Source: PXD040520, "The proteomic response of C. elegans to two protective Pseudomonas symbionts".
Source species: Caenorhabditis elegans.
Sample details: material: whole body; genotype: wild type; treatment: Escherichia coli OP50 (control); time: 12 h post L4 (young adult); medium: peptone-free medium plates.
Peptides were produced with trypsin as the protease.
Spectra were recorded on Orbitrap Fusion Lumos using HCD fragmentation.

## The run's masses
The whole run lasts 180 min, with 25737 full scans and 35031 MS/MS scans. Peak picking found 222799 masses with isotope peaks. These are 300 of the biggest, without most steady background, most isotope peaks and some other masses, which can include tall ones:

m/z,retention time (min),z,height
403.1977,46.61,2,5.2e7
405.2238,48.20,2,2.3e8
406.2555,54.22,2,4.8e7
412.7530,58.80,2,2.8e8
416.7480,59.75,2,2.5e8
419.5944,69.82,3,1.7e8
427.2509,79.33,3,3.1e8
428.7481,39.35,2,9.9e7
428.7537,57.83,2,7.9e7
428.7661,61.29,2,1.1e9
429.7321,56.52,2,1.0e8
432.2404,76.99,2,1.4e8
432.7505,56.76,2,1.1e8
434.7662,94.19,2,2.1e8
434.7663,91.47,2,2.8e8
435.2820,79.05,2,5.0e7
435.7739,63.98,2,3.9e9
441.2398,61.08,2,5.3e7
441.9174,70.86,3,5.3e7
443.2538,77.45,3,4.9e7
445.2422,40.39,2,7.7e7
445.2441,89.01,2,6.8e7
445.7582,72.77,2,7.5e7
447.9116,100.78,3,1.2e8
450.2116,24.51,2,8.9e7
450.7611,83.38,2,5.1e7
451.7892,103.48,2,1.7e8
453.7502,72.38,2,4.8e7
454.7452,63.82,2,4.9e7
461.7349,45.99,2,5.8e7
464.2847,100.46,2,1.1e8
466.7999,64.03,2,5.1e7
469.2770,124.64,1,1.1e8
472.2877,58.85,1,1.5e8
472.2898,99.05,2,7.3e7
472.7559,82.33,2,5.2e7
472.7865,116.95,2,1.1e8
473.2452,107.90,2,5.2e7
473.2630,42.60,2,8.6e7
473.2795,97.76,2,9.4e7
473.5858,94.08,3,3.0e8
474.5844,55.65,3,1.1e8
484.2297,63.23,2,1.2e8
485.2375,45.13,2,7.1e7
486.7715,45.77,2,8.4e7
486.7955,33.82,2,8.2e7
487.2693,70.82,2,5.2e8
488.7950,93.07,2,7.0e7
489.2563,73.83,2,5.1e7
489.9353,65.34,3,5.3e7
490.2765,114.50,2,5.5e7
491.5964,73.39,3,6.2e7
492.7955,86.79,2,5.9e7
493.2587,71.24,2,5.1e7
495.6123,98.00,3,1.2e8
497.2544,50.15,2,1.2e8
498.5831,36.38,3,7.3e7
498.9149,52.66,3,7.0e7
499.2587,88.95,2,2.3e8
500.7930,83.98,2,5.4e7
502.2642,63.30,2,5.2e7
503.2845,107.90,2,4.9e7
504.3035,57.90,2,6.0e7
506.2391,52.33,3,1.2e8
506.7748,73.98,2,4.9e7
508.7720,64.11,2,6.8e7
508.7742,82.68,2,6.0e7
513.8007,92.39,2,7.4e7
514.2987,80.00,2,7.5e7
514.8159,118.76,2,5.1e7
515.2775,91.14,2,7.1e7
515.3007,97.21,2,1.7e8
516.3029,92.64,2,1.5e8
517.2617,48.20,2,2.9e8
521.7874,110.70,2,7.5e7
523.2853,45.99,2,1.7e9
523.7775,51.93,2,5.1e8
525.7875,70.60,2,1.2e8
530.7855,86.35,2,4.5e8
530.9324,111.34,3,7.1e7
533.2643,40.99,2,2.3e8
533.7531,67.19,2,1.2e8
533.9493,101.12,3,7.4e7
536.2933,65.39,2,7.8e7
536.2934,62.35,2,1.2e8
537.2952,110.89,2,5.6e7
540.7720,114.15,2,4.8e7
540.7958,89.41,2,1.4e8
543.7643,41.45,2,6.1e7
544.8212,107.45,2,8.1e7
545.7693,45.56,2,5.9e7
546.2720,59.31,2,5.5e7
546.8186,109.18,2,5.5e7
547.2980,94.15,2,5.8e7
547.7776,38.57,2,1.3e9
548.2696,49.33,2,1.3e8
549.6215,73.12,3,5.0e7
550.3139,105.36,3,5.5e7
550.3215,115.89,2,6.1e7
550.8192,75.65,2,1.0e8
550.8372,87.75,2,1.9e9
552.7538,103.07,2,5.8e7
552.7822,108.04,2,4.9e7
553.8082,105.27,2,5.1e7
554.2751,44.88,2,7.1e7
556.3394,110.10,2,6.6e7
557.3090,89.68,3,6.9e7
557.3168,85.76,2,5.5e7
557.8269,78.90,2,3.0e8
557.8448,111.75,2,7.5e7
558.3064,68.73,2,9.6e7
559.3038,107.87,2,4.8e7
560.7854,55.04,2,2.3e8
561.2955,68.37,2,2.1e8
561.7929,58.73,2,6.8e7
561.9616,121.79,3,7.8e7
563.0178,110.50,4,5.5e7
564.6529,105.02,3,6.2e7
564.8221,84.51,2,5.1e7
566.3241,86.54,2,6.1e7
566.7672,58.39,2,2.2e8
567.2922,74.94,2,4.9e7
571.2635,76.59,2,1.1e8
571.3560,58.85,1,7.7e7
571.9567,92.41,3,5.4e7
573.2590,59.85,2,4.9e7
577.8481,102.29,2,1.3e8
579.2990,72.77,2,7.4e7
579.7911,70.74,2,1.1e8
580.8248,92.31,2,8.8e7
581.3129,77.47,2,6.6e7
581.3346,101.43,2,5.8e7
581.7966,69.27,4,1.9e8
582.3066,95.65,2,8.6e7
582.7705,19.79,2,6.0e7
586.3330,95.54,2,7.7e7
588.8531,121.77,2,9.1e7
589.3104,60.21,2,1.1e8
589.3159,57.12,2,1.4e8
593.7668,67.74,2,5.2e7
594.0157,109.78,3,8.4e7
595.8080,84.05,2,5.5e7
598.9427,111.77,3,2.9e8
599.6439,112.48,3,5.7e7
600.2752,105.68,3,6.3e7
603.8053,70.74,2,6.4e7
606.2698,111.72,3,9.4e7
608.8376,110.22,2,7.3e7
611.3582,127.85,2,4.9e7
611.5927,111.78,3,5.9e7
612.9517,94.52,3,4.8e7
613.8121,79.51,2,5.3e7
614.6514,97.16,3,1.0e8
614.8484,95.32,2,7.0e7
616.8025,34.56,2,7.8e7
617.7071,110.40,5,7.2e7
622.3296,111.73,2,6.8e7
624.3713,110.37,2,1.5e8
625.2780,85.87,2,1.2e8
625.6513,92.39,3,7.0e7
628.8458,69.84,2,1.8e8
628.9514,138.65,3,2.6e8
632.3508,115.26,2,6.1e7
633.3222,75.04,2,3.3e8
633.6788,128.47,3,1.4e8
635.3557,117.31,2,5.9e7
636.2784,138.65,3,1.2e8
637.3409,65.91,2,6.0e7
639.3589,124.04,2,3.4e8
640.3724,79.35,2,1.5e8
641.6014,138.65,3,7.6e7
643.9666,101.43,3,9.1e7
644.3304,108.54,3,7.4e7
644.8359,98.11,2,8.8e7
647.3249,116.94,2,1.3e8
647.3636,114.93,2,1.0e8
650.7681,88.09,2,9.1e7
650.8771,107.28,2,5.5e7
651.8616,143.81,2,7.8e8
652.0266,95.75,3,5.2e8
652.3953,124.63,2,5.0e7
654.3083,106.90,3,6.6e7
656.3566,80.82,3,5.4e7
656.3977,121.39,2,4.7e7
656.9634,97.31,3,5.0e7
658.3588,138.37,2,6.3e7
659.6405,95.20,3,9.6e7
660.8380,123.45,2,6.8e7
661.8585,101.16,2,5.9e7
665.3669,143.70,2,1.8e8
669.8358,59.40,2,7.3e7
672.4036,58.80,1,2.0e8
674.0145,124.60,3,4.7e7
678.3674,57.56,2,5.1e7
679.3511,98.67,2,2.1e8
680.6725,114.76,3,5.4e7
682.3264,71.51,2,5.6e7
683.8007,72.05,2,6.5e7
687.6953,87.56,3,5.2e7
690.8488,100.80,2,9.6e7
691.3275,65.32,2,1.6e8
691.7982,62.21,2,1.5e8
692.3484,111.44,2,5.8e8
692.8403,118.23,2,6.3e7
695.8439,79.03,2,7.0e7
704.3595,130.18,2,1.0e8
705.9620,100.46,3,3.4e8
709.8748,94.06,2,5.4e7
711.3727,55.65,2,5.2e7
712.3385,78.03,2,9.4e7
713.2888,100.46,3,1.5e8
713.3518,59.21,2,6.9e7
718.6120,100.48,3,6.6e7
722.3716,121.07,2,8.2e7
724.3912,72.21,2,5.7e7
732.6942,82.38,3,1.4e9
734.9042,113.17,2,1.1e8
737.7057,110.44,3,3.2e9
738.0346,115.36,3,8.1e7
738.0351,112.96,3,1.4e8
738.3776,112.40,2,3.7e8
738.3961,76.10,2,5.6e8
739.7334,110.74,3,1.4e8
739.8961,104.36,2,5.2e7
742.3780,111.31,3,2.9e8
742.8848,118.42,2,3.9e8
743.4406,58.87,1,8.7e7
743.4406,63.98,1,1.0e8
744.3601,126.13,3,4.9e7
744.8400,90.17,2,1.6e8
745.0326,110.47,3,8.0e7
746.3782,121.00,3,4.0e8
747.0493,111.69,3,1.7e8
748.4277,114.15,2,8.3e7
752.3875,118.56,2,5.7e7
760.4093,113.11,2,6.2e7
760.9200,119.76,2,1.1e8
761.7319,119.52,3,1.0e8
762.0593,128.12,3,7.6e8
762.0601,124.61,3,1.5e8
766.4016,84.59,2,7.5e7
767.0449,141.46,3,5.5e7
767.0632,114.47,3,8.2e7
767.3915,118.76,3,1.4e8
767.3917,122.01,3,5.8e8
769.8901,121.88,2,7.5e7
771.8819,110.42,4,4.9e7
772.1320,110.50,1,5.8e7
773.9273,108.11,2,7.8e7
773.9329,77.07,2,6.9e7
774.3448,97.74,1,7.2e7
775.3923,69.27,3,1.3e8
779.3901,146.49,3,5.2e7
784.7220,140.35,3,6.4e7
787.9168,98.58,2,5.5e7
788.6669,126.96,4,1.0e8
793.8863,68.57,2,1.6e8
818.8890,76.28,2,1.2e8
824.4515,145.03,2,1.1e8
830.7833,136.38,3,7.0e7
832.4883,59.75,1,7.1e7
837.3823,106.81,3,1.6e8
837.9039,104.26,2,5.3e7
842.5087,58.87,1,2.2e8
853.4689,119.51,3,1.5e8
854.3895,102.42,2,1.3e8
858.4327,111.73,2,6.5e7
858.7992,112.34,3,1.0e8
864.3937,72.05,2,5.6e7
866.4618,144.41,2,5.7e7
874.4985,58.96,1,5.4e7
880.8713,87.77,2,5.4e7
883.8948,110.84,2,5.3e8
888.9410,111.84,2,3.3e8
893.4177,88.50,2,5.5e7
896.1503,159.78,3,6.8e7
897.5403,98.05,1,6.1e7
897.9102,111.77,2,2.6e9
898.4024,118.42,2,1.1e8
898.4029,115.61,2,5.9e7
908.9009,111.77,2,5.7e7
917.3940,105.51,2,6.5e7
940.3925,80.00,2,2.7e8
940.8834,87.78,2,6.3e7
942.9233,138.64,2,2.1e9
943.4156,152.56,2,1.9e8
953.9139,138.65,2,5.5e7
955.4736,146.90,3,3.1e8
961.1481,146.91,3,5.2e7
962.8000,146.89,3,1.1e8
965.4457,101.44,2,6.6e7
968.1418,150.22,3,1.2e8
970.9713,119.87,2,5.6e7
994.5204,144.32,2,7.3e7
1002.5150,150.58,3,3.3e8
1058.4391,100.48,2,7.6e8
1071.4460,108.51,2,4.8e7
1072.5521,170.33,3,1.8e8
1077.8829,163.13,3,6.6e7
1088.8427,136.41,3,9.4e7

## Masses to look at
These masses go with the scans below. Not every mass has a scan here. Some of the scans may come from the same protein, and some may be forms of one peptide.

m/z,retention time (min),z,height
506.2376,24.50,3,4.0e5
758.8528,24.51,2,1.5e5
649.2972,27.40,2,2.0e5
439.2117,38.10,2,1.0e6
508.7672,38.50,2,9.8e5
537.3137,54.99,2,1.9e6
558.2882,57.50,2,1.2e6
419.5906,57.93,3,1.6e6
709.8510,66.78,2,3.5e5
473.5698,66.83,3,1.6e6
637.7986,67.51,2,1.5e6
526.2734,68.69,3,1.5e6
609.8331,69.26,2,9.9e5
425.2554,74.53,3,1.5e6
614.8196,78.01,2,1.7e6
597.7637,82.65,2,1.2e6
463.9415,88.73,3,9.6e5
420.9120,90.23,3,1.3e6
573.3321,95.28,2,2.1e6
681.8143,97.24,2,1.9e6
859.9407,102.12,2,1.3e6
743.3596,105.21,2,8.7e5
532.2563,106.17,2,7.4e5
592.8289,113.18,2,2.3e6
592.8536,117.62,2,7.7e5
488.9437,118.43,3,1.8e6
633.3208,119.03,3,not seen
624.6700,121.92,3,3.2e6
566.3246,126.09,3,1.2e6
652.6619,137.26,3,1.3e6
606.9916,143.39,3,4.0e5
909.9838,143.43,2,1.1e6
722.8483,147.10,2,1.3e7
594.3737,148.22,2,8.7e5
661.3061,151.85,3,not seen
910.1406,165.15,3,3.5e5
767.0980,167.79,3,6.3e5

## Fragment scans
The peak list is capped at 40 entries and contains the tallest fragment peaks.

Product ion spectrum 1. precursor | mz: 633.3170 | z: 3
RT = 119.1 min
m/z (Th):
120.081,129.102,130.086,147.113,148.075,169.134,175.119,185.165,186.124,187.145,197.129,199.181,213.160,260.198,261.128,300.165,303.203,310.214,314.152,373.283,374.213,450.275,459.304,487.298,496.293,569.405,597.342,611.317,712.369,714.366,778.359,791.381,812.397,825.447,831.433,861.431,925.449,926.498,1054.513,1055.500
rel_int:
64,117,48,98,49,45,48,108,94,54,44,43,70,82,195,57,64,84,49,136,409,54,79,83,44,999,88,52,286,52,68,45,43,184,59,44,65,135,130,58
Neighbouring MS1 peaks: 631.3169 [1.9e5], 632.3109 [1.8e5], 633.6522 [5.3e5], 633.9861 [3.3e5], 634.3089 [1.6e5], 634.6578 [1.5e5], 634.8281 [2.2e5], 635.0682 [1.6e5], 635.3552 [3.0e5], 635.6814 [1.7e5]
Best match: GKNPVDVDM(+15.99)TIDFFGVK [99%]
Source protein: Tripeptidyl-peptidase 2 (tpp-2, Q09541)
Annotated peaks: 147.113 -> y_1, 303.203 -> y_3, 450.275 -> y_4, 597.342 -> y_5, 712.369 -> y_6, 825.447 -> y_7, 926.498 -> y_8, 186.124 -> b_2, 300.165 -> b_3, 496.293 -> b_5, 611.317 -> b_6, 129.102 -> y_1-H2O, 130.086 -> y_1-NH3, 791.381 -> y_14-NH3++, 1055.500 -> b_10-H2O, 120.081 -> F immonium

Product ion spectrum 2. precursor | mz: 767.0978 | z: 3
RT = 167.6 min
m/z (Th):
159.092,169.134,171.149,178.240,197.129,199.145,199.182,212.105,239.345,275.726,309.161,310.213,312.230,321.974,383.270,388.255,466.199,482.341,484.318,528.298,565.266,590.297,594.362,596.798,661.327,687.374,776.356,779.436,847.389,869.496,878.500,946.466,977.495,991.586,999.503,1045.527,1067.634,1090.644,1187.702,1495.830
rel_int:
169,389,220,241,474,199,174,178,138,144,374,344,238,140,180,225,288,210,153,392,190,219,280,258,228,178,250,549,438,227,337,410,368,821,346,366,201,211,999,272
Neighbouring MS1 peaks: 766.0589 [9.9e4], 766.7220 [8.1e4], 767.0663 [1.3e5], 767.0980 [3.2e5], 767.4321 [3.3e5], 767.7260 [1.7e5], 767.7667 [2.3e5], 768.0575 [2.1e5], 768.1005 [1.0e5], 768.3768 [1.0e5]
Best match: VVIAVTDEDGIPVLVDYLIQK [99%]
Source protein: TOG domain-containing protein (gcn-1, B3CJ34)
Annotated peaks: 388.255 -> y_3, 779.436 -> y_6, 878.500 -> y_7, 991.586 -> y_8, 1090.644 -> y_9, 1187.702 -> y_10, 594.362 -> y_10++, 199.145 -> b_2, 312.230 -> b_3, 383.270 -> b_4, 482.341 -> b_5, 999.503 -> b_10, 484.318 -> y_4-NH3, 171.149 -> a_2, 169.134 -> internal-PV-CO, 197.129 -> internal-PV, 310.213 -> internal-IPV, 687.374 -> internal-PVLVDY

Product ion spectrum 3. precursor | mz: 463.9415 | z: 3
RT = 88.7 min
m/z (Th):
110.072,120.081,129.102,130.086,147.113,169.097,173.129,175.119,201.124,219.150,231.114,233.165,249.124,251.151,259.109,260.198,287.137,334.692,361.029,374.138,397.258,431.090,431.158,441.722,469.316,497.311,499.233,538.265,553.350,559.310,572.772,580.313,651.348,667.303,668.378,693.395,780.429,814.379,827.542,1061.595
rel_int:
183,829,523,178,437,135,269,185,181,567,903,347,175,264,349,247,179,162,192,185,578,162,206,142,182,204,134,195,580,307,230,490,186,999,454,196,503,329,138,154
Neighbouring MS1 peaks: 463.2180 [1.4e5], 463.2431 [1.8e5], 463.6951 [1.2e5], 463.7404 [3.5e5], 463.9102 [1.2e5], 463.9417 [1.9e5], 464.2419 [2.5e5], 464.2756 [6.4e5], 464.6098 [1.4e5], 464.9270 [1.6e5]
Best match: LSKPAISLTNAFK [99%]
Source protein: TOG domain-containing protein (gcn-1, B3CJ34)
Annotated peaks: 147.113 -> y_1, 580.313 -> y_5, 693.395 -> y_6, 780.429 -> y_7, 1061.595 -> y_10, 201.124 -> b_2, 497.311 -> b_5, 129.102 -> y_1-H2O, 130.086 -> y_1-NH3, 173.129 -> a_2, 469.316 -> a_5, 287.137 -> internal-TNA, 120.081 -> F immonium

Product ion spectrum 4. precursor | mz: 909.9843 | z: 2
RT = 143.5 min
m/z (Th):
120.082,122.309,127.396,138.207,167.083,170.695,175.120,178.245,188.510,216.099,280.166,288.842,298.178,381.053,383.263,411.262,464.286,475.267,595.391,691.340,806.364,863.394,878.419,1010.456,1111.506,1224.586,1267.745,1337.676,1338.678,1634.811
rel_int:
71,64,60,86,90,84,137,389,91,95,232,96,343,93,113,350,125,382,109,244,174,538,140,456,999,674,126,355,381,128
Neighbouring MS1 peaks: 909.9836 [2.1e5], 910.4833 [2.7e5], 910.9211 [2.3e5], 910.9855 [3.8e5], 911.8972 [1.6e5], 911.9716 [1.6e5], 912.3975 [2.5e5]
Best match: ALPSLLITFGDTDSNVR [99%]
Source protein: TOG domain-containing protein (gcn-1, B3CJ34)
Annotated peaks: 175.120 -> y_1, 475.267 -> y_4, 691.340 -> y_6, 806.364 -> y_7, 863.394 -> y_8, 1010.456 -> y_9, 1111.506 -> y_10, 1224.586 -> y_11, 1337.676 -> y_12, 1634.811 -> y_15, 595.391 -> b_6, 464.286 -> b_5-H2O, 280.166 -> internal-LPS-H2O, 298.178 -> internal-LPS, 411.262 -> internal-LPSL, 120.082 -> F immonium, 1338.678 -> y_12 13C

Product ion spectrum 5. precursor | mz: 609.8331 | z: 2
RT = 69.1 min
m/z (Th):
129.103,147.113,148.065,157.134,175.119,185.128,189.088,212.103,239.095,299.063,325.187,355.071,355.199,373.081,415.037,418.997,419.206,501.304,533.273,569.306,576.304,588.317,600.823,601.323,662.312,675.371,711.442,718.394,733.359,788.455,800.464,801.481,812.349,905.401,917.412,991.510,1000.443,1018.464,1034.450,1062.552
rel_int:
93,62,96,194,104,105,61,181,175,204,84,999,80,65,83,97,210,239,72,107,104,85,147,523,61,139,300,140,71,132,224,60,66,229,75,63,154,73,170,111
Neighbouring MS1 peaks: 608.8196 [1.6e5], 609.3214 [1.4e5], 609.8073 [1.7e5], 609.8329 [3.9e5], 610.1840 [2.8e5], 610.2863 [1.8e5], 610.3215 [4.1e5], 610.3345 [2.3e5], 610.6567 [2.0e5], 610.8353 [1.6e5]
Best match: RFDSIVPTAGR [90%]
Source protein: ATP-dependent 6-phosphofructokinase 1 (pfk-1.1, Q9TZL8)
Annotated peaks: 175.119 -> y_1, 800.464 -> y_8, 1062.552 -> y_10, 419.206 -> b_3, 718.394 -> b_6, 600.823 -> p-H2O++, 601.323 -> p-NH3++

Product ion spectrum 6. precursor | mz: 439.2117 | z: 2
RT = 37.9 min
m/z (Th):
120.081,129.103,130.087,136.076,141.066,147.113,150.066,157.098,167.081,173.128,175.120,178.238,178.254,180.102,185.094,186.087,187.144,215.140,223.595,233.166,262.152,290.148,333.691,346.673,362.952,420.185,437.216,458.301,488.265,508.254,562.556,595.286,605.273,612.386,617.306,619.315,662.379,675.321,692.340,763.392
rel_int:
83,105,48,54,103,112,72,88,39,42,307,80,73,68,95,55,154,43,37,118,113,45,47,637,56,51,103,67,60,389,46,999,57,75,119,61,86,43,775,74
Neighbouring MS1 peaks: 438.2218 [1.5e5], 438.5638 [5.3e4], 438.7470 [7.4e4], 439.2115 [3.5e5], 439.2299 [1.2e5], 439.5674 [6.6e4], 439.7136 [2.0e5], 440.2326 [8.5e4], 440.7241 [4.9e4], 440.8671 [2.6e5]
Best match: GGAPSAFDR [99%]
Source protein: ATP-dependent 6-phosphofructokinase 1 (pfk-1.1, Q9TZL8)
Annotated peaks: 175.120 -> y_1, 290.148 -> y_2, 437.216 -> y_3, 508.254 -> y_4, 595.286 -> y_5, 692.340 -> y_6, 346.673 -> y_6++, 186.087 -> b_3, 157.098 -> internal-PS-CO, 167.081 -> internal-PS-H2O, 185.094 -> internal-PS, 120.081 -> F immonium

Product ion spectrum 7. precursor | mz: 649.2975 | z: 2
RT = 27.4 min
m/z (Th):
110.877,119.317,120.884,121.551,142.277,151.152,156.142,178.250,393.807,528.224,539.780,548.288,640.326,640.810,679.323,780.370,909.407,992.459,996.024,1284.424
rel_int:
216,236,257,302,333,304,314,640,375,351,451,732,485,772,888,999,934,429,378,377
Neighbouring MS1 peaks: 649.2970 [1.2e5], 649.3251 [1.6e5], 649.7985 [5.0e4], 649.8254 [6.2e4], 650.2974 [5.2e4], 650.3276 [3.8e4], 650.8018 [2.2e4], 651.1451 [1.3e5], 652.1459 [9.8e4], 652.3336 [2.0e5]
Best match: LGAM(+15.99)ETGQAM(+15.99)TR [90%]
Source protein: Tripeptidyl-peptidase 2 (tpp-2, Q09541)
Annotated peaks: 679.323 -> y_6, 780.370 -> y_7, 909.407 -> y_8

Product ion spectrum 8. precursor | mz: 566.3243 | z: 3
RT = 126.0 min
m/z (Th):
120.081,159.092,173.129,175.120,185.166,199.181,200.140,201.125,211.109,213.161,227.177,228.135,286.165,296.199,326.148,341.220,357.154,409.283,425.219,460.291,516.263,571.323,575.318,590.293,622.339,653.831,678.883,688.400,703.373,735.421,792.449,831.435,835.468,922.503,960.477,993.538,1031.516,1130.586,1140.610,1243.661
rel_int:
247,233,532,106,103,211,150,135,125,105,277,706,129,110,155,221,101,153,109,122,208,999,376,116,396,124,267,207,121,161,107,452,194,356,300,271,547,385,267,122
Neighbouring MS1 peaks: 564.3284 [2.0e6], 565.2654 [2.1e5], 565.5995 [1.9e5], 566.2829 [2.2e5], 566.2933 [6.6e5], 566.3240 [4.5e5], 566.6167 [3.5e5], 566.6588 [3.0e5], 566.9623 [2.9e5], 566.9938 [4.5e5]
Best match: LNIIIVAEGAIDRDGK [99%]
Source protein: ATP-dependent 6-phosphofructokinase 1 (pfk-1.1, Q9TZL8)
Annotated peaks: 590.293 -> y_5, 703.373 -> y_6, 831.435 -> y_8, 960.477 -> y_9, 1031.516 -> y_10, 516.263 -> y_10++, 1130.586 -> y_11, 1243.661 -> y_12, 622.339 -> y_12++, 678.883 -> y_13++, 735.421 -> y_14++, 792.449 -> y_15++, 228.135 -> b_2, 341.220 -> b_3, 211.109 -> b_2-NH3, 200.140 -> a_2, 185.166 -> internal-IV-CO, 199.181 -> internal-II-CO, 213.161 -> internal-IV, 227.177 -> internal-II

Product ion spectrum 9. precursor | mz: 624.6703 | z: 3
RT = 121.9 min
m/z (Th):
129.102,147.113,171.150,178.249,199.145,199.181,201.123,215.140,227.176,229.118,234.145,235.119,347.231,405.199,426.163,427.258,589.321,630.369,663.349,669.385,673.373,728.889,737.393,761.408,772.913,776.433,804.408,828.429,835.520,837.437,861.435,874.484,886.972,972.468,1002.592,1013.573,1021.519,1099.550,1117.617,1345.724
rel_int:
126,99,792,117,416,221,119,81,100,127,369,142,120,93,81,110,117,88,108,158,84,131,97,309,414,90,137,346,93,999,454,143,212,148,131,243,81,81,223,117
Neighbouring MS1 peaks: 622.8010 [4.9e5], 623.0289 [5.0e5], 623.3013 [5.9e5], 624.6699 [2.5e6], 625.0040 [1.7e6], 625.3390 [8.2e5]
Best match: VVEAQDIDKIAEDVISK [99%]
Source protein: TOG domain-containing protein (gcn-1, B3CJ34)
Annotated peaks: 147.113 -> y_1, 234.145 -> y_2, 347.231 -> y_3, 761.408 -> y_7, 874.484 -> y_8, 1002.592 -> y_9, 1117.617 -> y_10, 1345.724 -> y_12, 673.373 -> y_12++, 737.393 -> y_13++, 772.913 -> y_14++, 837.437 -> y_15++, 886.972 -> y_16++, 199.145 -> b_2, 129.102 -> y_1-H2O, 215.140 -> y_4-NH3++, 728.889 -> y_13-NH3++, 828.429 -> y_15-H2O++, 171.150 -> a_2, 201.123 -> internal-IS, 229.118 -> internal-VE

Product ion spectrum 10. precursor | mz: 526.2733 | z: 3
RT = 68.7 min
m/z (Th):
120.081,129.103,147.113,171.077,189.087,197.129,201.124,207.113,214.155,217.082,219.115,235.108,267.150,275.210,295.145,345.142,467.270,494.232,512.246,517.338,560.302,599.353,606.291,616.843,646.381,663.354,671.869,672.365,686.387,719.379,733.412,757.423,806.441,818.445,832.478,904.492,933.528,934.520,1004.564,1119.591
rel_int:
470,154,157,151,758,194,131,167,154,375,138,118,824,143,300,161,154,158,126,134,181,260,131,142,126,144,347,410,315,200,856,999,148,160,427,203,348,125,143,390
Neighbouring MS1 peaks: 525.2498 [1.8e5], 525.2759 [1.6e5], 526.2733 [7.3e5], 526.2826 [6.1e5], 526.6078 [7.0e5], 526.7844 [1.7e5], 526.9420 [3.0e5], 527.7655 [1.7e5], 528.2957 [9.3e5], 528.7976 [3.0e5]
Best match: SEQIDATVSEELKK [99%]
Source protein: Tripeptidyl-peptidase 2 (tpp-2, Q09541)
Annotated peaks: 147.113 -> y_1, 275.210 -> y_2, 517.338 -> y_4, 646.381 -> y_5, 733.412 -> y_6, 832.478 -> y_7, 933.528 -> y_8, 467.270 -> y_8++, 1004.564 -> y_9, 1119.591 -> y_10, 560.302 -> y_10++, 616.843 -> y_11++, 217.082 -> b_2, 345.142 -> b_3, 129.103 -> y_1-H2O, 671.869 -> y_12-H2O++, 672.365 -> y_12-NH3++, 189.087 -> a_2, 201.124 -> internal-TV

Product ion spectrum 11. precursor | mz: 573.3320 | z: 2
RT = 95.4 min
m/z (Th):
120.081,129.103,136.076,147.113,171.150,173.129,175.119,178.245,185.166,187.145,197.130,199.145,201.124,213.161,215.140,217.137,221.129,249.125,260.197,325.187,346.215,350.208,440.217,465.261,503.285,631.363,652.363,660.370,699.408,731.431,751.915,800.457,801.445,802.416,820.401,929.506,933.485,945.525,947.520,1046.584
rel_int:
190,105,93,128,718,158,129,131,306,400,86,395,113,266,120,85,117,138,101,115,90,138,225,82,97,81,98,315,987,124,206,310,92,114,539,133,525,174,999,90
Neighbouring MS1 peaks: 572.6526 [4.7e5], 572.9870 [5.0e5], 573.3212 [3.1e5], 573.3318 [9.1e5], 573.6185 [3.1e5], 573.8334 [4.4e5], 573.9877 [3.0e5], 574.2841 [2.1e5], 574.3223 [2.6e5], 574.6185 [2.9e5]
Best match: VVFTPVQDLK [99%]
Source protein: ATP-dependent 6-phosphofructokinase 1 (pfk-1.1, Q9TZL8)
Annotated peaks: 147.113 -> y_1, 260.197 -> y_2, 503.285 -> y_4, 699.408 -> y_6, 350.208 -> y_6++, 800.457 -> y_7, 947.520 -> y_8, 1046.584 -> y_9, 199.145 -> b_2, 346.215 -> b_3, 129.103 -> y_1-H2O, 929.506 -> y_8-H2O, 465.261 -> y_8-H2O++, 171.150 -> a_2, 197.130 -> internal-PV, 221.129 -> internal-FT-CO, 249.125 -> internal-FT, 325.187 -> internal-PVQ, 440.217 -> internal-PVQD, 120.081 -> F immonium

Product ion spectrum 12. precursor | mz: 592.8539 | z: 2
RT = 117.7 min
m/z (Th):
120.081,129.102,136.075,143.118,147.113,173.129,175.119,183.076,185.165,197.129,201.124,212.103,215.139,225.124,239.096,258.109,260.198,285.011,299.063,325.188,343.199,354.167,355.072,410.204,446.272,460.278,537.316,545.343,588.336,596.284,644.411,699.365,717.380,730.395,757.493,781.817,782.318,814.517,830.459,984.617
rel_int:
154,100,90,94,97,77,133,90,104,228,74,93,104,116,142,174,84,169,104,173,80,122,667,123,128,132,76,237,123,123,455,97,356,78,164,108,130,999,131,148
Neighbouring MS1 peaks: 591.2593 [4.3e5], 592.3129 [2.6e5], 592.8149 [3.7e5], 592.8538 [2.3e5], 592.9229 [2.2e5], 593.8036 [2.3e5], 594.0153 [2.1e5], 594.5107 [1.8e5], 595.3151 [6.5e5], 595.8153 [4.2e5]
Best match: EAGIGIVVALSR [99%]
Source protein: TOG domain-containing protein (gcn-1, B3CJ34)
Annotated peaks: 175.119 -> y_1, 446.272 -> y_4, 545.343 -> y_5, 644.411 -> y_6, 757.493 -> y_7, 814.517 -> y_8, 984.617 -> y_10, 258.109 -> b_3, 183.076 -> b_2-H2O, 410.204 -> b_5-H2O

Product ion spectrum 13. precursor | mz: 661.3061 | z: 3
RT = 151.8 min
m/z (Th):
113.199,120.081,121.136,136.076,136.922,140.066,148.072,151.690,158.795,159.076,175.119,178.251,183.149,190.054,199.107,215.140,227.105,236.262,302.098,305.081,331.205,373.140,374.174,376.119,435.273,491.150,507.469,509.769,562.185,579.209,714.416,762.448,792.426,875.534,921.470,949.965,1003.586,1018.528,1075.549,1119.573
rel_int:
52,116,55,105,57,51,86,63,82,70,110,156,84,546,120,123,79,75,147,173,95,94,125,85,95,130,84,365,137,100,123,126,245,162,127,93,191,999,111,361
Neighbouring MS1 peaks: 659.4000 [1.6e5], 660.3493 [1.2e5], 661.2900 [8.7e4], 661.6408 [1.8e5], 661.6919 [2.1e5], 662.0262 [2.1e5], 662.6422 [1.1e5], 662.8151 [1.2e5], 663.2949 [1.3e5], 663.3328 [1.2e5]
Best match: (+42.01)-M(+15.99)DADASTITPEELDFIR [99%]
Source protein: ATP-dependent 6-phosphofructokinase 1 (pfk-1.1, Q9TZL8)
Annotated peaks: 175.119 -> y_1, 435.273 -> y_3, 792.426 -> y_6, 921.470 -> y_7, 1018.528 -> y_8, 509.769 -> y_8++, 1119.573 -> y_9, 190.054 -> b_1, 305.081 -> b_2, 376.119 -> b_3, 491.150 -> b_4, 562.185 -> b_5, 159.076 -> internal-AS, 199.107 -> internal-TP, 215.140 -> internal-TI, 227.105 -> internal-PE, 302.098 -> internal-DAD, 373.140 -> internal-DADA, 120.081 -> F immonium

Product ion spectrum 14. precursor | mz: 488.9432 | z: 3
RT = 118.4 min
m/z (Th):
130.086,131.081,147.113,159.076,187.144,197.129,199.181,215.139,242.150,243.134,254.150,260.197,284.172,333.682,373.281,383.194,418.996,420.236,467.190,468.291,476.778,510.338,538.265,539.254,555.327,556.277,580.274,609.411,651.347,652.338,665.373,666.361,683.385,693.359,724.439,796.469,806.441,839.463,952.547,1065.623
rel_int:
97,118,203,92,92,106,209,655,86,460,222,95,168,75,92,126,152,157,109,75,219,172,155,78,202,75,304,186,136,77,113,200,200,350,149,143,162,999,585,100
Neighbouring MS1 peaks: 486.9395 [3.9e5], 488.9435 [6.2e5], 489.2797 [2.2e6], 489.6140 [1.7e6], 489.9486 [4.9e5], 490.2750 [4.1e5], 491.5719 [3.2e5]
Best match: QDALQLLQSAIHK [99%]
Source protein: TOG domain-containing protein (gcn-1, B3CJ34)
Annotated peaks: 147.113 -> y_1, 284.172 -> y_2, 468.291 -> y_4, 555.327 -> y_5, 683.385 -> y_6, 796.469 -> y_7, 556.277 -> b_5, 130.086 -> y_1-NH3, 665.373 -> y_6-H2O, 666.361 -> y_6-NH3, 333.682 -> y_6-NH3++, 538.265 -> b_5-H2O, 651.347 -> b_6-H2O, 652.338 -> b_6-NH3

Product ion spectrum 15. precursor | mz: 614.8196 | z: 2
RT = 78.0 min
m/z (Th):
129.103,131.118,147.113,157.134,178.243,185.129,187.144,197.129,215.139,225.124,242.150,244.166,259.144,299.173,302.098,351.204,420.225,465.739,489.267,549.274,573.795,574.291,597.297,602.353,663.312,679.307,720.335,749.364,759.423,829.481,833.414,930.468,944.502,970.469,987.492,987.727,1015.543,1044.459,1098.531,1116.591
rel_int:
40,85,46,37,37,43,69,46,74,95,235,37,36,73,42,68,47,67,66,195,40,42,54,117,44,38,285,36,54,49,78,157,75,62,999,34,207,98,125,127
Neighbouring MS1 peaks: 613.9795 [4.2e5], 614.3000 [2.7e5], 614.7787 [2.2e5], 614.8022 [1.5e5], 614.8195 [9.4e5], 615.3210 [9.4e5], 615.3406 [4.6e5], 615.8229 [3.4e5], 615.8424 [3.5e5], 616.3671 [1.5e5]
Best match: IQGPIGNEWSK [99%]
Source protein: Tripeptidyl-peptidase 2 (tpp-2, Q09541)
Annotated peaks: 147.113 -> y_1, 420.225 -> y_3, 549.274 -> y_4, 663.312 -> y_5, 720.335 -> y_6, 833.414 -> y_7, 930.468 -> y_8, 465.739 -> y_8++, 987.492 -> y_9, 242.150 -> b_2, 299.173 -> b_3, 129.103 -> y_1-H2O, 970.469 -> y_9-NH3, 1098.531 -> y_10-NH3, 225.124 -> b_2-NH3
Apparently also in the isolation window: ITADNIIASSPK/2 at m/z 615.34, with 215.139 -> b_2, 244.166 -> y_2, 489.267 -> y_5, 602.353 -> y_6, 829.481 -> y_8, 944.502 -> y_9, 1015.543 -> y_10, 1116.591 -> y_11

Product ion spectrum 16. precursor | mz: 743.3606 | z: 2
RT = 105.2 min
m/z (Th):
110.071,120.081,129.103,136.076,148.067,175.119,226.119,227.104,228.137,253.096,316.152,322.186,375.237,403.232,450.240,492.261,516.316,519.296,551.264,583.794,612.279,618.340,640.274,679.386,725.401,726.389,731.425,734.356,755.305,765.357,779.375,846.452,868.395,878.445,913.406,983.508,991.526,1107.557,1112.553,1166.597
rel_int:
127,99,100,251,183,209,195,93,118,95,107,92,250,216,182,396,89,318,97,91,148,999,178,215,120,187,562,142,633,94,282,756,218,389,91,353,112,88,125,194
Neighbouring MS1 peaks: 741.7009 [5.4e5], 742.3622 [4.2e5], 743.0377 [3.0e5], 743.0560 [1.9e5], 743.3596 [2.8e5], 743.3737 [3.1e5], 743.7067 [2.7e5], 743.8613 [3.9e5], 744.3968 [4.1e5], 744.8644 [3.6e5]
Best match: (-17.03)-QVYEHDLPAQFR [99%]
Source protein: Arf-GAP domain-containing protein (smap-1, O18181)
Annotated peaks: 175.119 -> y_1, 322.186 -> y_2, 450.240 -> y_3, 618.340 -> y_5, 731.425 -> y_6, 846.452 -> y_7, 983.508 -> y_8, 492.261 -> y_8++, 1112.553 -> y_9, 640.274 -> b_5, 755.305 -> b_6, 868.395 -> b_7, 612.279 -> a_5, 734.356 -> p-H2O++, 253.096 -> internal-HD, 110.071 -> H immonium, 120.081 -> F immonium, 136.076 -> Y immonium

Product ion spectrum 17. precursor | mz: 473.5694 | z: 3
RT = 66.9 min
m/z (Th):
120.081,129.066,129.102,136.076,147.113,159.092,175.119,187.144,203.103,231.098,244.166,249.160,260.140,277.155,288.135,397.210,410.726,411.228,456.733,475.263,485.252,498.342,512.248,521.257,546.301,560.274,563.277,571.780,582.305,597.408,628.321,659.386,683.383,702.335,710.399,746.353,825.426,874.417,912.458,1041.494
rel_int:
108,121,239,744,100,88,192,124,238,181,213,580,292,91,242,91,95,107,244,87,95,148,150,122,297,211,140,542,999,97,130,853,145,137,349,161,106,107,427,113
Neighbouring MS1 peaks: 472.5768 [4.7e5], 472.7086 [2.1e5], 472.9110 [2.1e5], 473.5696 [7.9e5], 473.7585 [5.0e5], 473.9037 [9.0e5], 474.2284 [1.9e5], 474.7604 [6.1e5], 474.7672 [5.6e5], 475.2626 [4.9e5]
Best match: YLTESDKPFYR [99%]
Source protein: Uncharacterized protein K12H4.5 (K12H4.5, P34526)
Annotated peaks: 175.119 -> y_1, 485.252 -> y_3, 582.305 -> y_4, 710.399 -> y_5, 825.426 -> y_6, 912.458 -> y_7, 456.733 -> y_7++, 1041.494 -> y_8, 521.257 -> y_8++, 571.780 -> y_9++, 628.321 -> y_10++, 277.155 -> b_2, 512.248 -> y_8-H2O++, 249.160 -> a_2, 203.103 -> internal-TE-CO, 231.098 -> internal-TE, 120.081 -> F immonium, 136.076 -> Y immonium

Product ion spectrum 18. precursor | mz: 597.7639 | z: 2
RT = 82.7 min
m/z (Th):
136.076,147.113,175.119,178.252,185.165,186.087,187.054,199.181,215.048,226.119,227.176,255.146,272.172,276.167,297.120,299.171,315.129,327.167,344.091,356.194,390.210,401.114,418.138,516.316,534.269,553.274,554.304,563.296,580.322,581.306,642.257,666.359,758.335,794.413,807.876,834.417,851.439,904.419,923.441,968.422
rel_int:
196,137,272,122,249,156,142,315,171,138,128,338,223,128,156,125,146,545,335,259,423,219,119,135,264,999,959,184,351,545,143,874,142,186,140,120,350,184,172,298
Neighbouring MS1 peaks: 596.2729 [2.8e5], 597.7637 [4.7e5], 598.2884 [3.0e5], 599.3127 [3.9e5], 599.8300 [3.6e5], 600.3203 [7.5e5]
Best match: C(+39.99)AEGQLYNTR [75%]; else another sequence or form [25%]
Source protein: TOG domain-containing protein (gcn-1, B3CJ34), if the peptide is right
Annotated peaks: 175.119 -> y_1, 276.167 -> y_2, 390.210 -> y_3, 553.274 -> y_4, 666.359 -> y_5, 794.413 -> y_6, 851.439 -> y_7, 215.048 -> b_2, 344.091 -> b_3, 401.114 -> b_4, 642.257 -> b_6, 834.417 -> y_7-NH3, 187.054 -> a_2, 186.087 -> internal-GQ, 297.120 -> internal-EGQ-H2O, 299.171 -> internal-GQL, 315.129 -> internal-EGQ, 136.076 -> Y immonium

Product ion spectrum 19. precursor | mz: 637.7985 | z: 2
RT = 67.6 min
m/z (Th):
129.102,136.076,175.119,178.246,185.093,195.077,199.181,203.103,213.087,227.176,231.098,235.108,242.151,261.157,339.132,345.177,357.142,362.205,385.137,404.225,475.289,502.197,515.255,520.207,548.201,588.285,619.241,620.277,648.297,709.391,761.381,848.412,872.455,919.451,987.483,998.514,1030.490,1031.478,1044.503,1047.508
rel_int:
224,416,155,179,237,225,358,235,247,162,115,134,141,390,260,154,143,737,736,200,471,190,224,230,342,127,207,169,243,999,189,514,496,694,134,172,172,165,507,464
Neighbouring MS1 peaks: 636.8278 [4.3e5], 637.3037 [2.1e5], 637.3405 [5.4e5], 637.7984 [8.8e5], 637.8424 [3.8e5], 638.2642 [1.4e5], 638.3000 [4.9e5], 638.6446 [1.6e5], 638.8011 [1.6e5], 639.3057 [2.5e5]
Best match: ETGDYAYLTNK [99%]
Source protein: Tripeptidyl-peptidase 2 (tpp-2, Q09541)
Annotated peaks: 261.157 -> y_2, 362.205 -> y_3, 475.289 -> y_4, 709.391 -> y_6, 872.455 -> y_7, 987.483 -> y_8, 1044.503 -> y_9, 231.098 -> b_2, 129.102 -> y_1-H2O, 345.177 -> y_3-NH3, 213.087 -> b_2-H2O, 385.137 -> b_4-H2O, 548.201 -> b_5-H2O, 619.241 -> b_6-H2O, 203.103 -> a_2, 235.108 -> internal-YA, 136.076 -> Y immonium
Apparently also in the isolation window: ILQASLEDTQR/2 at m/z 637.34, with 175.119 -> y_1, 227.176 -> b_2, 404.225 -> y_3, 648.297 -> y_5, 761.381 -> y_6, 848.412 -> y_7, 919.451 -> y_8, 1047.508 -> y_9

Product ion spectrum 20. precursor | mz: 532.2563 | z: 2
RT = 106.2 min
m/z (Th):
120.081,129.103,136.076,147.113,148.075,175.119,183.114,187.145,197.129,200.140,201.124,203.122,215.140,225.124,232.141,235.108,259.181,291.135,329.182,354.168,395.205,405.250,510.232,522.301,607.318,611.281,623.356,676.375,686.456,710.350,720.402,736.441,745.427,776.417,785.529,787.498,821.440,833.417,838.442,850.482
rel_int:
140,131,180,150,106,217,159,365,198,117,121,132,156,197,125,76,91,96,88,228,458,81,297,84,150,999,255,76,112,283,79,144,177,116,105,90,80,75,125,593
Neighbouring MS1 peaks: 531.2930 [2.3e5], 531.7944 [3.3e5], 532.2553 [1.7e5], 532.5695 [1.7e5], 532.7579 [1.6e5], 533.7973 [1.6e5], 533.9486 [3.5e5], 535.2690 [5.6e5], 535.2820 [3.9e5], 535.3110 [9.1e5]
Best match: (-17.03)-QLEVTDYGR [99%]
Source protein: TOG domain-containing protein (gcn-1, B3CJ34)
Annotated peaks: 175.119 -> y_1, 232.141 -> y_2, 395.205 -> y_3, 510.232 -> y_4, 611.281 -> y_5, 710.350 -> y_6, 225.124 -> b_2, 354.168 -> b_3, 197.129 -> a_2, 183.114 -> internal-VT-H2O, 201.124 -> internal-VT, 136.076 -> Y immonium

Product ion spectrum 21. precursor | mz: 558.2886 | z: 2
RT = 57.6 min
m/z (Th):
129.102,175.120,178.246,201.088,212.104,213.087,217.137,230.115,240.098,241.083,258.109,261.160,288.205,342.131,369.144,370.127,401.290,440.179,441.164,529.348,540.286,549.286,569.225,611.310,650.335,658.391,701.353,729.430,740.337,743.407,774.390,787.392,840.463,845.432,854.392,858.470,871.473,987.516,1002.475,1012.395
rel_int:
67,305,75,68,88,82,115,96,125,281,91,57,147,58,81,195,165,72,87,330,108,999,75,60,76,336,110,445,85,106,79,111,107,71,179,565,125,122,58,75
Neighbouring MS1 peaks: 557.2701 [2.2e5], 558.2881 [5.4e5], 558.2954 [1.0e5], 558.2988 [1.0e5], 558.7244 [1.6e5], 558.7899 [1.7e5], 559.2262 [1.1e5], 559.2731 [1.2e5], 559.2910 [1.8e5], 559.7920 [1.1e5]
Best match: QEEAEQLIR [99%]
Source protein: TOG domain-containing protein (gcn-1, B3CJ34)
Annotated peaks: 175.120 -> y_1, 288.205 -> y_2, 401.290 -> y_3, 529.348 -> y_4, 658.391 -> y_5, 729.430 -> y_6, 858.470 -> y_7, 987.516 -> y_8, 258.109 -> b_2, 840.463 -> y_7-H2O, 240.098 -> b_2-H2O, 241.083 -> b_2-NH3, 369.144 -> b_3-H2O, 370.127 -> b_3-NH3, 440.179 -> b_4-H2O, 441.164 -> b_4-NH3, 569.225 -> b_5-H2O, 230.115 -> a_2, 549.286 -> p-H2O++, 201.088 -> internal-EA

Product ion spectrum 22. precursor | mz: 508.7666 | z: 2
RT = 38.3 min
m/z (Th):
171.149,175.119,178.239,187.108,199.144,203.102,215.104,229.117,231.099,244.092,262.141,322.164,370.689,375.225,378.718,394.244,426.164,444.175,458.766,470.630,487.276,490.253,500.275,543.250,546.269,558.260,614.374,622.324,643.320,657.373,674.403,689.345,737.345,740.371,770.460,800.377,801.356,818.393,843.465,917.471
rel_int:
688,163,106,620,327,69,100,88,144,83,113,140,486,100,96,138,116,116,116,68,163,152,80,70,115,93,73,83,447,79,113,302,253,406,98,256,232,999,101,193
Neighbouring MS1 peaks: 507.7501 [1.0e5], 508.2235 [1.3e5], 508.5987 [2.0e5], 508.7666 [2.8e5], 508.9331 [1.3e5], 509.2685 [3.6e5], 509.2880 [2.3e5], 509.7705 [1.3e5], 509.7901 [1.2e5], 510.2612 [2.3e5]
Compared with scan 9, this peptide measures about 855.47 Da lighter. Recurring here: scan 9's b_2. Shifted by that mass: scan 9's y_10 to 262.141 (y_2 here), y_12 to 490.253 (y_4 here).
Best match: VVEAQDIDK [99%]
Source protein: TOG domain-containing protein (gcn-1, B3CJ34)
Annotated peaks: 262.141 -> y_2, 375.225 -> y_3, 490.253 -> y_4, 689.345 -> y_6, 818.393 -> y_7, 199.144 -> b_2, 800.377 -> y_7-H2O, 171.149 -> a_2, 229.117 -> internal-VE, 244.092 -> internal-QD, 444.175 -> internal-EAQD

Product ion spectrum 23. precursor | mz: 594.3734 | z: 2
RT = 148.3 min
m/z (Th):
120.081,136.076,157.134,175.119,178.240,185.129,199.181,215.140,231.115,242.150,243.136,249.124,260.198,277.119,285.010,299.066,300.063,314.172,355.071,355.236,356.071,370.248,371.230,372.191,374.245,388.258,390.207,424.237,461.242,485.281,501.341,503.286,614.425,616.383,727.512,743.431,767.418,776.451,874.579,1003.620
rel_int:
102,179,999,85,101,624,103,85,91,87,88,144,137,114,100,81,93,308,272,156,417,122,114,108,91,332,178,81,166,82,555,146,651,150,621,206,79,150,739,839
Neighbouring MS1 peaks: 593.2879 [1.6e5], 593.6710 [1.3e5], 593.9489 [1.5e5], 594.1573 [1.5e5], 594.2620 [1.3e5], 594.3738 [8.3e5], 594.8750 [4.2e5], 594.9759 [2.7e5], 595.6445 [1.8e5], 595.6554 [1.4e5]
Best match: ALEFLLIQLK [99%]
Source protein: ATP-dependent 6-phosphofructokinase 1 (pfk-1.1, Q9TZL8)
Annotated peaks: 260.198 -> y_2, 388.258 -> y_3, 501.341 -> y_4, 614.425 -> y_5, 727.512 -> y_6, 874.579 -> y_7, 1003.620 -> y_8, 185.129 -> b_2, 314.172 -> b_3, 461.242 -> b_4, 370.248 -> y_3-H2O, 371.230 -> y_3-NH3, 157.134 -> a_2, 215.140 -> internal-LE-CO, 242.150 -> internal-IQ, 243.136 -> internal-LE, 249.124 -> internal-EF-CO, 277.119 -> internal-EF, 355.236 -> internal-LIQ, 372.191 -> internal-LEF-H2O, 374.245 -> internal-FLL, 390.207 -> internal-LEF, 503.286 -> internal-LEFL, 120.081 -> F immonium

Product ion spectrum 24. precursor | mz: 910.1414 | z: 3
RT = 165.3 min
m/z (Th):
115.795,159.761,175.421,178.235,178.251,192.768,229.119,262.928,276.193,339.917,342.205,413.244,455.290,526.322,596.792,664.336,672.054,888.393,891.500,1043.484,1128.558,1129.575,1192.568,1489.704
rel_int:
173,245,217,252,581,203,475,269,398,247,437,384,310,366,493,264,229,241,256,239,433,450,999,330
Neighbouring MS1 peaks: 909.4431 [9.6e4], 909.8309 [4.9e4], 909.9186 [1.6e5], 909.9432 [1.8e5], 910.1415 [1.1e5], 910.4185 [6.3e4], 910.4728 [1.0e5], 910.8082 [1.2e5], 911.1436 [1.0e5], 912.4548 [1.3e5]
Best match: DILIAILDTGVDPSLPGM(+15.99)QVTTTGER [90%]
Source protein: Tripeptidyl-peptidase 2 (tpp-2, Q09541)
Annotated peaks: 664.336 -> y_6, 1192.568 -> y_11, 596.792 -> y_11++, 1489.704 -> y_14, 229.119 -> b_2, 342.205 -> b_3, 455.290 -> b_4, 526.322 -> b_5, 1128.558 -> y_22-H2O++, 413.244 -> internal-AILD

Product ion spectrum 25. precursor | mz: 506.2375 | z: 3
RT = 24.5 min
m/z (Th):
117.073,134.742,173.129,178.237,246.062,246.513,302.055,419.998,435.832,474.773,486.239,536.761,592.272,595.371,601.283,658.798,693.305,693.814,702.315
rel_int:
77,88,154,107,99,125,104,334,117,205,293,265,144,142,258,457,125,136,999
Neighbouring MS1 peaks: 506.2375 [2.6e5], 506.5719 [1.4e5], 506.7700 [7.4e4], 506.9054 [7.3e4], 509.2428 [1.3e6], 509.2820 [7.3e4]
Best match: LSDETPAQDDNRR [90%]
Source protein: TOG domain-containing protein (gcn-1, B3CJ34)
Annotated peaks: 486.239 -> y_8++, 536.761 -> y_9++, 601.283 -> y_10++, 658.798 -> y_11++, 702.315 -> y_12++, 693.305 -> y_12-H2O++, 173.129 -> a_2

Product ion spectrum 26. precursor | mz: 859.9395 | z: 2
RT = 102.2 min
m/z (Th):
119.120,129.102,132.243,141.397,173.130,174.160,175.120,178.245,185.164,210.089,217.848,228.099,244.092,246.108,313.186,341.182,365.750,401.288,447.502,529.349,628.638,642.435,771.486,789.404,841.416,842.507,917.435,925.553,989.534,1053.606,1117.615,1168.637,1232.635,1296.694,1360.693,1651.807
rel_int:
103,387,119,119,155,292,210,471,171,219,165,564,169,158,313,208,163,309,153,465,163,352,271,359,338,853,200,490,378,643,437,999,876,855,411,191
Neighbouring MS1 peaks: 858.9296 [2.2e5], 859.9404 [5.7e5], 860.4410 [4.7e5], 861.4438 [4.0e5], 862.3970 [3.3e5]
Best match: GTSIQDQM(+15.99)AEIQLIR [99%]
Source protein: TOG domain-containing protein (gcn-1, B3CJ34)
Annotated peaks: 175.120 -> y_1, 401.288 -> y_3, 529.349 -> y_4, 642.435 -> y_5, 771.486 -> y_6, 842.507 -> y_7, 989.534 -> y_8, 1117.615 -> y_9, 1232.635 -> y_10, 1360.693 -> y_11, 246.108 -> b_3, 925.553 -> y_8-CH4SO, 1053.606 -> y_9-CH4SO, 1168.637 -> y_10-CH4SO, 1296.694 -> y_11-CH4SO, 228.099 -> b_3-H2O, 341.182 -> b_4-H2O, 244.092 -> internal-QD

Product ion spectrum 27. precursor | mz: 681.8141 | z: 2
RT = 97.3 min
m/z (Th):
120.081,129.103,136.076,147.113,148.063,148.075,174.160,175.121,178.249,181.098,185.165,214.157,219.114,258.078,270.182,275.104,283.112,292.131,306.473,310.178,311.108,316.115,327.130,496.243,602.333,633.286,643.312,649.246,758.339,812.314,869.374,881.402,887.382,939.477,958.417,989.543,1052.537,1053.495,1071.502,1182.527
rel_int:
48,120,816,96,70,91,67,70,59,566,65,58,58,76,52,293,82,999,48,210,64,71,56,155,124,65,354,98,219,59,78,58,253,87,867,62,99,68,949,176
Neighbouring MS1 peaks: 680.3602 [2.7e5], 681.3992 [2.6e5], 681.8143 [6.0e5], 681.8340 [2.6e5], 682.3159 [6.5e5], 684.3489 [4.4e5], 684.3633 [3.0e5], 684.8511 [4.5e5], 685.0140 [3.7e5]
Best match: YQIAEDFGEYK [99%]
Source protein: Ubiquitin carboxyl-terminal hydrolase 47 (CELE_T05H10.1, Q22240)
Annotated peaks: 147.113 -> y_1, 310.178 -> y_2, 496.243 -> y_4, 643.312 -> y_5, 758.339 -> y_6, 887.382 -> y_7, 958.417 -> y_8, 1071.502 -> y_9, 292.131 -> b_2, 129.103 -> y_1-H2O, 869.374 -> y_7-H2O, 1053.495 -> y_9-H2O, 1182.527 -> y_10-NH3, 275.104 -> b_2-NH3, 316.115 -> internal-AED, 120.081 -> F immonium, 136.076 -> Y immonium

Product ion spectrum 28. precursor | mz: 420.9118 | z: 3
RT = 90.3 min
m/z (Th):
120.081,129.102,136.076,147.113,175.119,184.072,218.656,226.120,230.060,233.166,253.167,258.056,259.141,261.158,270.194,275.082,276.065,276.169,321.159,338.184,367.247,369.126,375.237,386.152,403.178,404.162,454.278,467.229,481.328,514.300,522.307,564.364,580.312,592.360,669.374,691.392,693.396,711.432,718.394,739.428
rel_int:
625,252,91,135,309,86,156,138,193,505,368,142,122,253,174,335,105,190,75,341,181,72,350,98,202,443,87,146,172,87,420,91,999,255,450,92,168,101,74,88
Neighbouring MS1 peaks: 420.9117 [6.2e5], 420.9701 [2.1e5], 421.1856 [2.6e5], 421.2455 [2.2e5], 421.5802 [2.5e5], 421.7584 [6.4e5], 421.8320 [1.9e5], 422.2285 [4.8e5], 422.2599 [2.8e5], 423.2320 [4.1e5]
Best match: LRPPQFFVTR [99%]
Source protein: TOG domain-containing protein (gcn-1, B3CJ34)
Annotated peaks: 175.119 -> y_1, 276.169 -> y_2, 375.237 -> y_3, 522.307 -> y_4, 669.374 -> y_5, 270.194 -> b_2, 367.247 -> b_3, 592.360 -> b_5, 739.428 -> b_6, 259.141 -> y_2-NH3, 253.167 -> b_2-NH3, 564.364 -> a_5, 711.432 -> a_6, 120.081 -> F immonium

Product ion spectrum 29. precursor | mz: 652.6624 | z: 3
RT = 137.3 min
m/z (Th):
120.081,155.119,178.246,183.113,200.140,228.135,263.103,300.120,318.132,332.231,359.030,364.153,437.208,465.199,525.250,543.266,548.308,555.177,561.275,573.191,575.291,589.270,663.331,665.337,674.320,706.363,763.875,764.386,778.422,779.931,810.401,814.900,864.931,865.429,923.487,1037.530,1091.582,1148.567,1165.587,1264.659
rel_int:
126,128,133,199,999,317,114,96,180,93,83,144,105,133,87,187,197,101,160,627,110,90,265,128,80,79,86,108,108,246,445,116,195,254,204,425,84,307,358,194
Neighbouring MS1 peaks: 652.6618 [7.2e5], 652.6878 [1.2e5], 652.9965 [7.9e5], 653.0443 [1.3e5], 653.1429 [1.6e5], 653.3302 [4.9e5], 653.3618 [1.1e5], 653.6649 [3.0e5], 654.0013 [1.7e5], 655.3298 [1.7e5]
Best match: NLTTDFVQNLFDSEGKK [99%]
Source protein: ATP-dependent 6-phosphofructokinase 1 (pfk-1.1, Q9TZL8)
Annotated peaks: 332.231 -> y_3, 548.308 -> y_5, 663.331 -> y_6, 810.401 -> y_7, 923.487 -> y_8, 1037.530 -> y_9, 1165.587 -> y_10, 1264.659 -> y_11, 706.363 -> y_12++, 763.875 -> y_13++, 864.931 -> y_15++, 228.135 -> b_2, 1148.567 -> y_10-NH3, 674.320 -> b_6-H2O, 200.140 -> a_2, 263.103 -> internal-DF, 300.120 -> internal-TTD-H2O, 318.132 -> internal-TTD, 364.153 -> internal-TDF, 465.199 -> internal-TTDF, 120.081 -> F immonium, 865.429 -> y_15++ 13C

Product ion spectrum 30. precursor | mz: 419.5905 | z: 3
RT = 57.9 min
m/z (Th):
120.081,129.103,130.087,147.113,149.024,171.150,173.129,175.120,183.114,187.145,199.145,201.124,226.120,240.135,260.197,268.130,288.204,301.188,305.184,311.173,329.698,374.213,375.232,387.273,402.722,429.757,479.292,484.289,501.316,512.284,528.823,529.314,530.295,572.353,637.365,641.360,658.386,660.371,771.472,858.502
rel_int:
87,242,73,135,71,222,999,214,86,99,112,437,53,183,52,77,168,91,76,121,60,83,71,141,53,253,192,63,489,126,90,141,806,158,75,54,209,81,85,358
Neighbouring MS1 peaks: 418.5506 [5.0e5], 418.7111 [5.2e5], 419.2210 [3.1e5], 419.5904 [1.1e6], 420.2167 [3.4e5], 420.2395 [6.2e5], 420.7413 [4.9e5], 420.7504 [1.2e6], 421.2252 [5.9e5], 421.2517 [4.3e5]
Best match: SLVVSLKPQSAK [99%]
Source protein: Tripeptidyl-peptidase 2 (tpp-2, Q09541)
Annotated peaks: 147.113 -> y_1, 305.184 -> y_3, 530.295 -> y_5, 658.386 -> y_6, 329.698 -> y_6++, 771.472 -> y_7, 858.502 -> y_8, 429.757 -> y_8++, 479.292 -> y_9++, 528.823 -> y_10++, 201.124 -> b_2, 129.103 -> y_1-H2O, 130.087 -> y_1-NH3, 512.284 -> y_5-H2O, 641.360 -> y_6-NH3, 183.114 -> b_2-H2O, 173.129 -> a_2, 171.150 -> internal-VV-CO, 199.145 -> internal-VV, 226.120 -> internal-PQ

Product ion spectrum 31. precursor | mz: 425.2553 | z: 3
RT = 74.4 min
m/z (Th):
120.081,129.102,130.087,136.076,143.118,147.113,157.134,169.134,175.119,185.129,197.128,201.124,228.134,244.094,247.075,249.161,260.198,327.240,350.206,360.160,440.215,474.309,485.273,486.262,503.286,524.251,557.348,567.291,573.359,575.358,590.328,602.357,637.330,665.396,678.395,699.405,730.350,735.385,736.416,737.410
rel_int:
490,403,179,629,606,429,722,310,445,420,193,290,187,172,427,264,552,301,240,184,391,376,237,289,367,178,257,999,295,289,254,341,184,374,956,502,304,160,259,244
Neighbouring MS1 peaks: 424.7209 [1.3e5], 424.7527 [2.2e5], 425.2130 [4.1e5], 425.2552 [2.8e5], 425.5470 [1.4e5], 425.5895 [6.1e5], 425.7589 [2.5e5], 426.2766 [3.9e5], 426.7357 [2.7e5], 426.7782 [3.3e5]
Relative to scan 11, this peptide measures about 128.09 Da heavier. Shared peaks include that scan's y_1, y_2, y_4, y_6 and y_6++. Shifted by that mass: that scan's b_2 to 327.240 (b_3 here), b_3 to 474.309 (b_4 here).
Best match: KVVFTPVQDLK [99%]
Source protein: ATP-dependent 6-phosphofructokinase 1 (pfk-1.1, Q9TZL8)
Annotated peaks: 147.113 -> y_1, 260.198 -> y_2, 503.286 -> y_4, 602.357 -> y_5, 699.405 -> y_6, 350.206 -> y_6++, 327.240 -> b_3, 474.309 -> b_4, 575.358 -> b_5, 129.102 -> y_1-H2O, 130.087 -> y_1-NH3, 485.273 -> y_4-H2O, 486.262 -> y_4-NH3, 557.348 -> b_5-H2O, 440.215 -> internal-PVQD, 120.081 -> F immonium

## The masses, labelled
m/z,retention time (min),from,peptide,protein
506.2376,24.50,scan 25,LSDETPAQDDNRR,gcn-1
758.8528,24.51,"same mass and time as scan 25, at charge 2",LSDETPAQDDNRR,gcn-1
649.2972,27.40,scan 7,LGAM(+15.99)ETGQAM(+15.99)TR,tpp-2
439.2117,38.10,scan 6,GGAPSAFDR,pfk-1.1
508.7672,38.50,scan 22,VVEAQDIDK,gcn-1
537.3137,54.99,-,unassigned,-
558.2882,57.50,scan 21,QEEAEQLIR,gcn-1
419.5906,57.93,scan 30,SLVVSLKPQSAK,tpp-2
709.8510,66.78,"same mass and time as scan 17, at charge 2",YLTESDKPFYR,K12H4.5
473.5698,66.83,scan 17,YLTESDKPFYR,K12H4.5
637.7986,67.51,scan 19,ETGDYAYLTNK,tpp-2
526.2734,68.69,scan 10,SEQIDATVSEELKK,tpp-2
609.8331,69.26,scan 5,RFDSIVPTAGR,pfk-1.1
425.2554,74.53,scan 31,KVVFTPVQDLK,pfk-1.1
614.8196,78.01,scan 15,IQGPIGNEWSK,tpp-2
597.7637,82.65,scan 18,C(+39.99)AEGQLYNTR (uncertain),"gcn-1, if the peptide is right"
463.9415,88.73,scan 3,LSKPAISLTNAFK,gcn-1
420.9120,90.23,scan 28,LRPPQFFVTR,gcn-1
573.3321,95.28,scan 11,VVFTPVQDLK,pfk-1.1
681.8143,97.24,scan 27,YQIAEDFGEYK,Ubiquitin carboxyl-terminal hydrolase 47 (Q22240)
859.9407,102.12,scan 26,GTSIQDQM(+15.99)AEIQLIR,gcn-1
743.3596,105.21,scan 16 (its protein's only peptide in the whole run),(-17.03)-QVYEHDLPAQFR,smap-1 (rests on one peptide)
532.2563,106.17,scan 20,(-17.03)-QLEVTDYGR,gcn-1
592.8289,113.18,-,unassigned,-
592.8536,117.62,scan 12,EAGIGIVVALSR,gcn-1
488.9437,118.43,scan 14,QDALQLLQSAIHK,gcn-1
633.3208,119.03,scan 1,GKNPVDVDM(+15.99)TIDFFGVK,tpp-2
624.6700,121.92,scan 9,VVEAQDIDKIAEDVISK,gcn-1
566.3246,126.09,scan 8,LNIIIVAEGAIDRDGK,pfk-1.1
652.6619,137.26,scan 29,NLTTDFVQNLFDSEGKK,pfk-1.1
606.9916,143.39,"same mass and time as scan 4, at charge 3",ALPSLLITFGDTDSNVR,gcn-1
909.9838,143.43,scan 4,ALPSLLITFGDTDSNVR,gcn-1
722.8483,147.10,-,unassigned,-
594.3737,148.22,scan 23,ALEFLLIQLK,pfk-1.1
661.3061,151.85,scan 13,(+42.01)-M(+15.99)DADASTITPEELDFIR,pfk-1.1
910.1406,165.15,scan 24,DILIAILDTGVDPSLPGM(+15.99)QVTTTGER,tpp-2
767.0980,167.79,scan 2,VVIAVTDEDGIPVLVDYLIQK,gcn-1

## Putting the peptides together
- Scans 1, 7, 10, 15, 19, 24 and 30: 7 peptides of Tripeptidyl-peptidase 2 (tpp-2, Q09541). These scans cover residues 86-111, 279-289, 351-362, 764-774, 795-811, 847-858 and 1263-1276 of its 1374 residues.
- Scans 2, 3, 4, 9, 12, 14, 20, 21, 22, 25, 26 and 28: 12 peptides of TOG domain-containing protein (gcn-1, B3CJ34). These scans cover residues 243-252, 324-335, 375-391, 418-430, 735-743, 778-792, 984-996, 1222-1230, 1274-1286, 1429-1445 and 2107-2127 of its 2634 residues. Scan 18 may belong here too.
- Scans 5, 6, 8, 11, 13, 23, 29 and 31: 8 peptides of ATP-dependent 6-phosphofructokinase 1 (pfk-1.1, Q9TZL8). These scans cover residues 1-17, 23-33, 287-302, 332-340, 669-685, 718-727 and 753-763 of its 814 residues.